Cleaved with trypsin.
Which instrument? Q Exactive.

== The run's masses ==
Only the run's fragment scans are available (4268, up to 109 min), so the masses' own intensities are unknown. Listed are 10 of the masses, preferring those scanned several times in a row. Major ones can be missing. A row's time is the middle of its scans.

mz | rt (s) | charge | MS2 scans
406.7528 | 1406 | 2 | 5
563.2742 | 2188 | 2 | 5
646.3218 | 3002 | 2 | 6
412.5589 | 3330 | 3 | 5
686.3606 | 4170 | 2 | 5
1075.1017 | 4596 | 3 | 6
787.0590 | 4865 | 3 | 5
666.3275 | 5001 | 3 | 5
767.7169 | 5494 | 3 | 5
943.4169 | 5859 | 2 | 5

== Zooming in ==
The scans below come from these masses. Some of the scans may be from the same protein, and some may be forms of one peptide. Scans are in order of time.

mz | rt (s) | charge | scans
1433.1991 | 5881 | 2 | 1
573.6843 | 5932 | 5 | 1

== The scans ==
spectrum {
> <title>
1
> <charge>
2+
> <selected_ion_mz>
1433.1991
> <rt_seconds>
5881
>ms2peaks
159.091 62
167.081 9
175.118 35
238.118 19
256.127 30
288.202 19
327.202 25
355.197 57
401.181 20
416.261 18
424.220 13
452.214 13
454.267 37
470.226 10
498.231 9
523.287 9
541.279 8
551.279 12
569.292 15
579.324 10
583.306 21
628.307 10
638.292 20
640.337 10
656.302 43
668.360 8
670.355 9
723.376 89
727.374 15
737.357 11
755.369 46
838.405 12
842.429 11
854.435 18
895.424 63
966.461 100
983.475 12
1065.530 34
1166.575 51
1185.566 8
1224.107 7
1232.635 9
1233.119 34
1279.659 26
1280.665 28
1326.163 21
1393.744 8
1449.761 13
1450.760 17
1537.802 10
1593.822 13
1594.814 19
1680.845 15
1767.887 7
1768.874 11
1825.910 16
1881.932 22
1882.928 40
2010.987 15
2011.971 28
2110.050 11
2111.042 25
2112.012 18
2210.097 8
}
Fragment annotation: -
Match: none found

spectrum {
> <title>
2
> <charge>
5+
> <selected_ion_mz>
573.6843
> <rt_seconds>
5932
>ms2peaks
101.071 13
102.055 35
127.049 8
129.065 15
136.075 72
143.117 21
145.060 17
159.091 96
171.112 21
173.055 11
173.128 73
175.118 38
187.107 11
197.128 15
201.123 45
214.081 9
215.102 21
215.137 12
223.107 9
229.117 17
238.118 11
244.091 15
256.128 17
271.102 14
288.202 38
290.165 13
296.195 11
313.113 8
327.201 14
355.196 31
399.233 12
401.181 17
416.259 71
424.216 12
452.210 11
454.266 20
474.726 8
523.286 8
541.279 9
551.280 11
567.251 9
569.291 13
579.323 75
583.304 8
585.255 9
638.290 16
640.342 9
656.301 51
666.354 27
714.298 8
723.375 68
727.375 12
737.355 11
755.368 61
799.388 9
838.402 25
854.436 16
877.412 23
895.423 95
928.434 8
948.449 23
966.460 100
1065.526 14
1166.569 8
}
Fragment annotation: 101.071 imm. Q; 102.055 imm. E; 127.049 internal GS-H2O; 129.065 internal AG; 136.075 imm. Y; 143.117 internal AV-CO; 145.060 internal GS; 159.091 imm. W; 171.112 internal AV; 173.055 internal GD; 173.128 internal TV-CO; 175.118 y1; 187.107 a2; 197.128 internal LT-H2O; 201.123 internal TV; 215.102 b2; 215.137 internal LT; 229.117 internal VE; 238.118 internal PSA-H2O; 244.091 internal EGG; 256.128 internal PSA; 288.202 y2; 290.165 y4^2; 355.196 internal PSAV; 399.233 y3-NH3; 401.181 b3; 416.259 y3; 454.266 internal PSAVV; 474.726 y9-H2O^2; 567.251 b5-H2O; 579.323 y4; 583.304 internal PSAVVE; 638.290 b6-H2O; 656.301 b6; 666.354 y5; 723.375 y6; 727.375 a7; 737.355 b7-H2O; 755.368 b7; 838.402 y7; 854.436 b8; 877.412 y8-H2O; 895.423 y8; 948.449 y9-H2O; 966.460 y9; 1065.526 y10; 1166.569 y11
Match: VDWPSAVVEGGSSGSGLLTVAGDGSYQLR
Certainty: 0.99

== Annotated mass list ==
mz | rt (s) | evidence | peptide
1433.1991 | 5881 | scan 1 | unknown
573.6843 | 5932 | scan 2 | VDWPSAVVEGGSSGSGLLTVAGDGSYQLR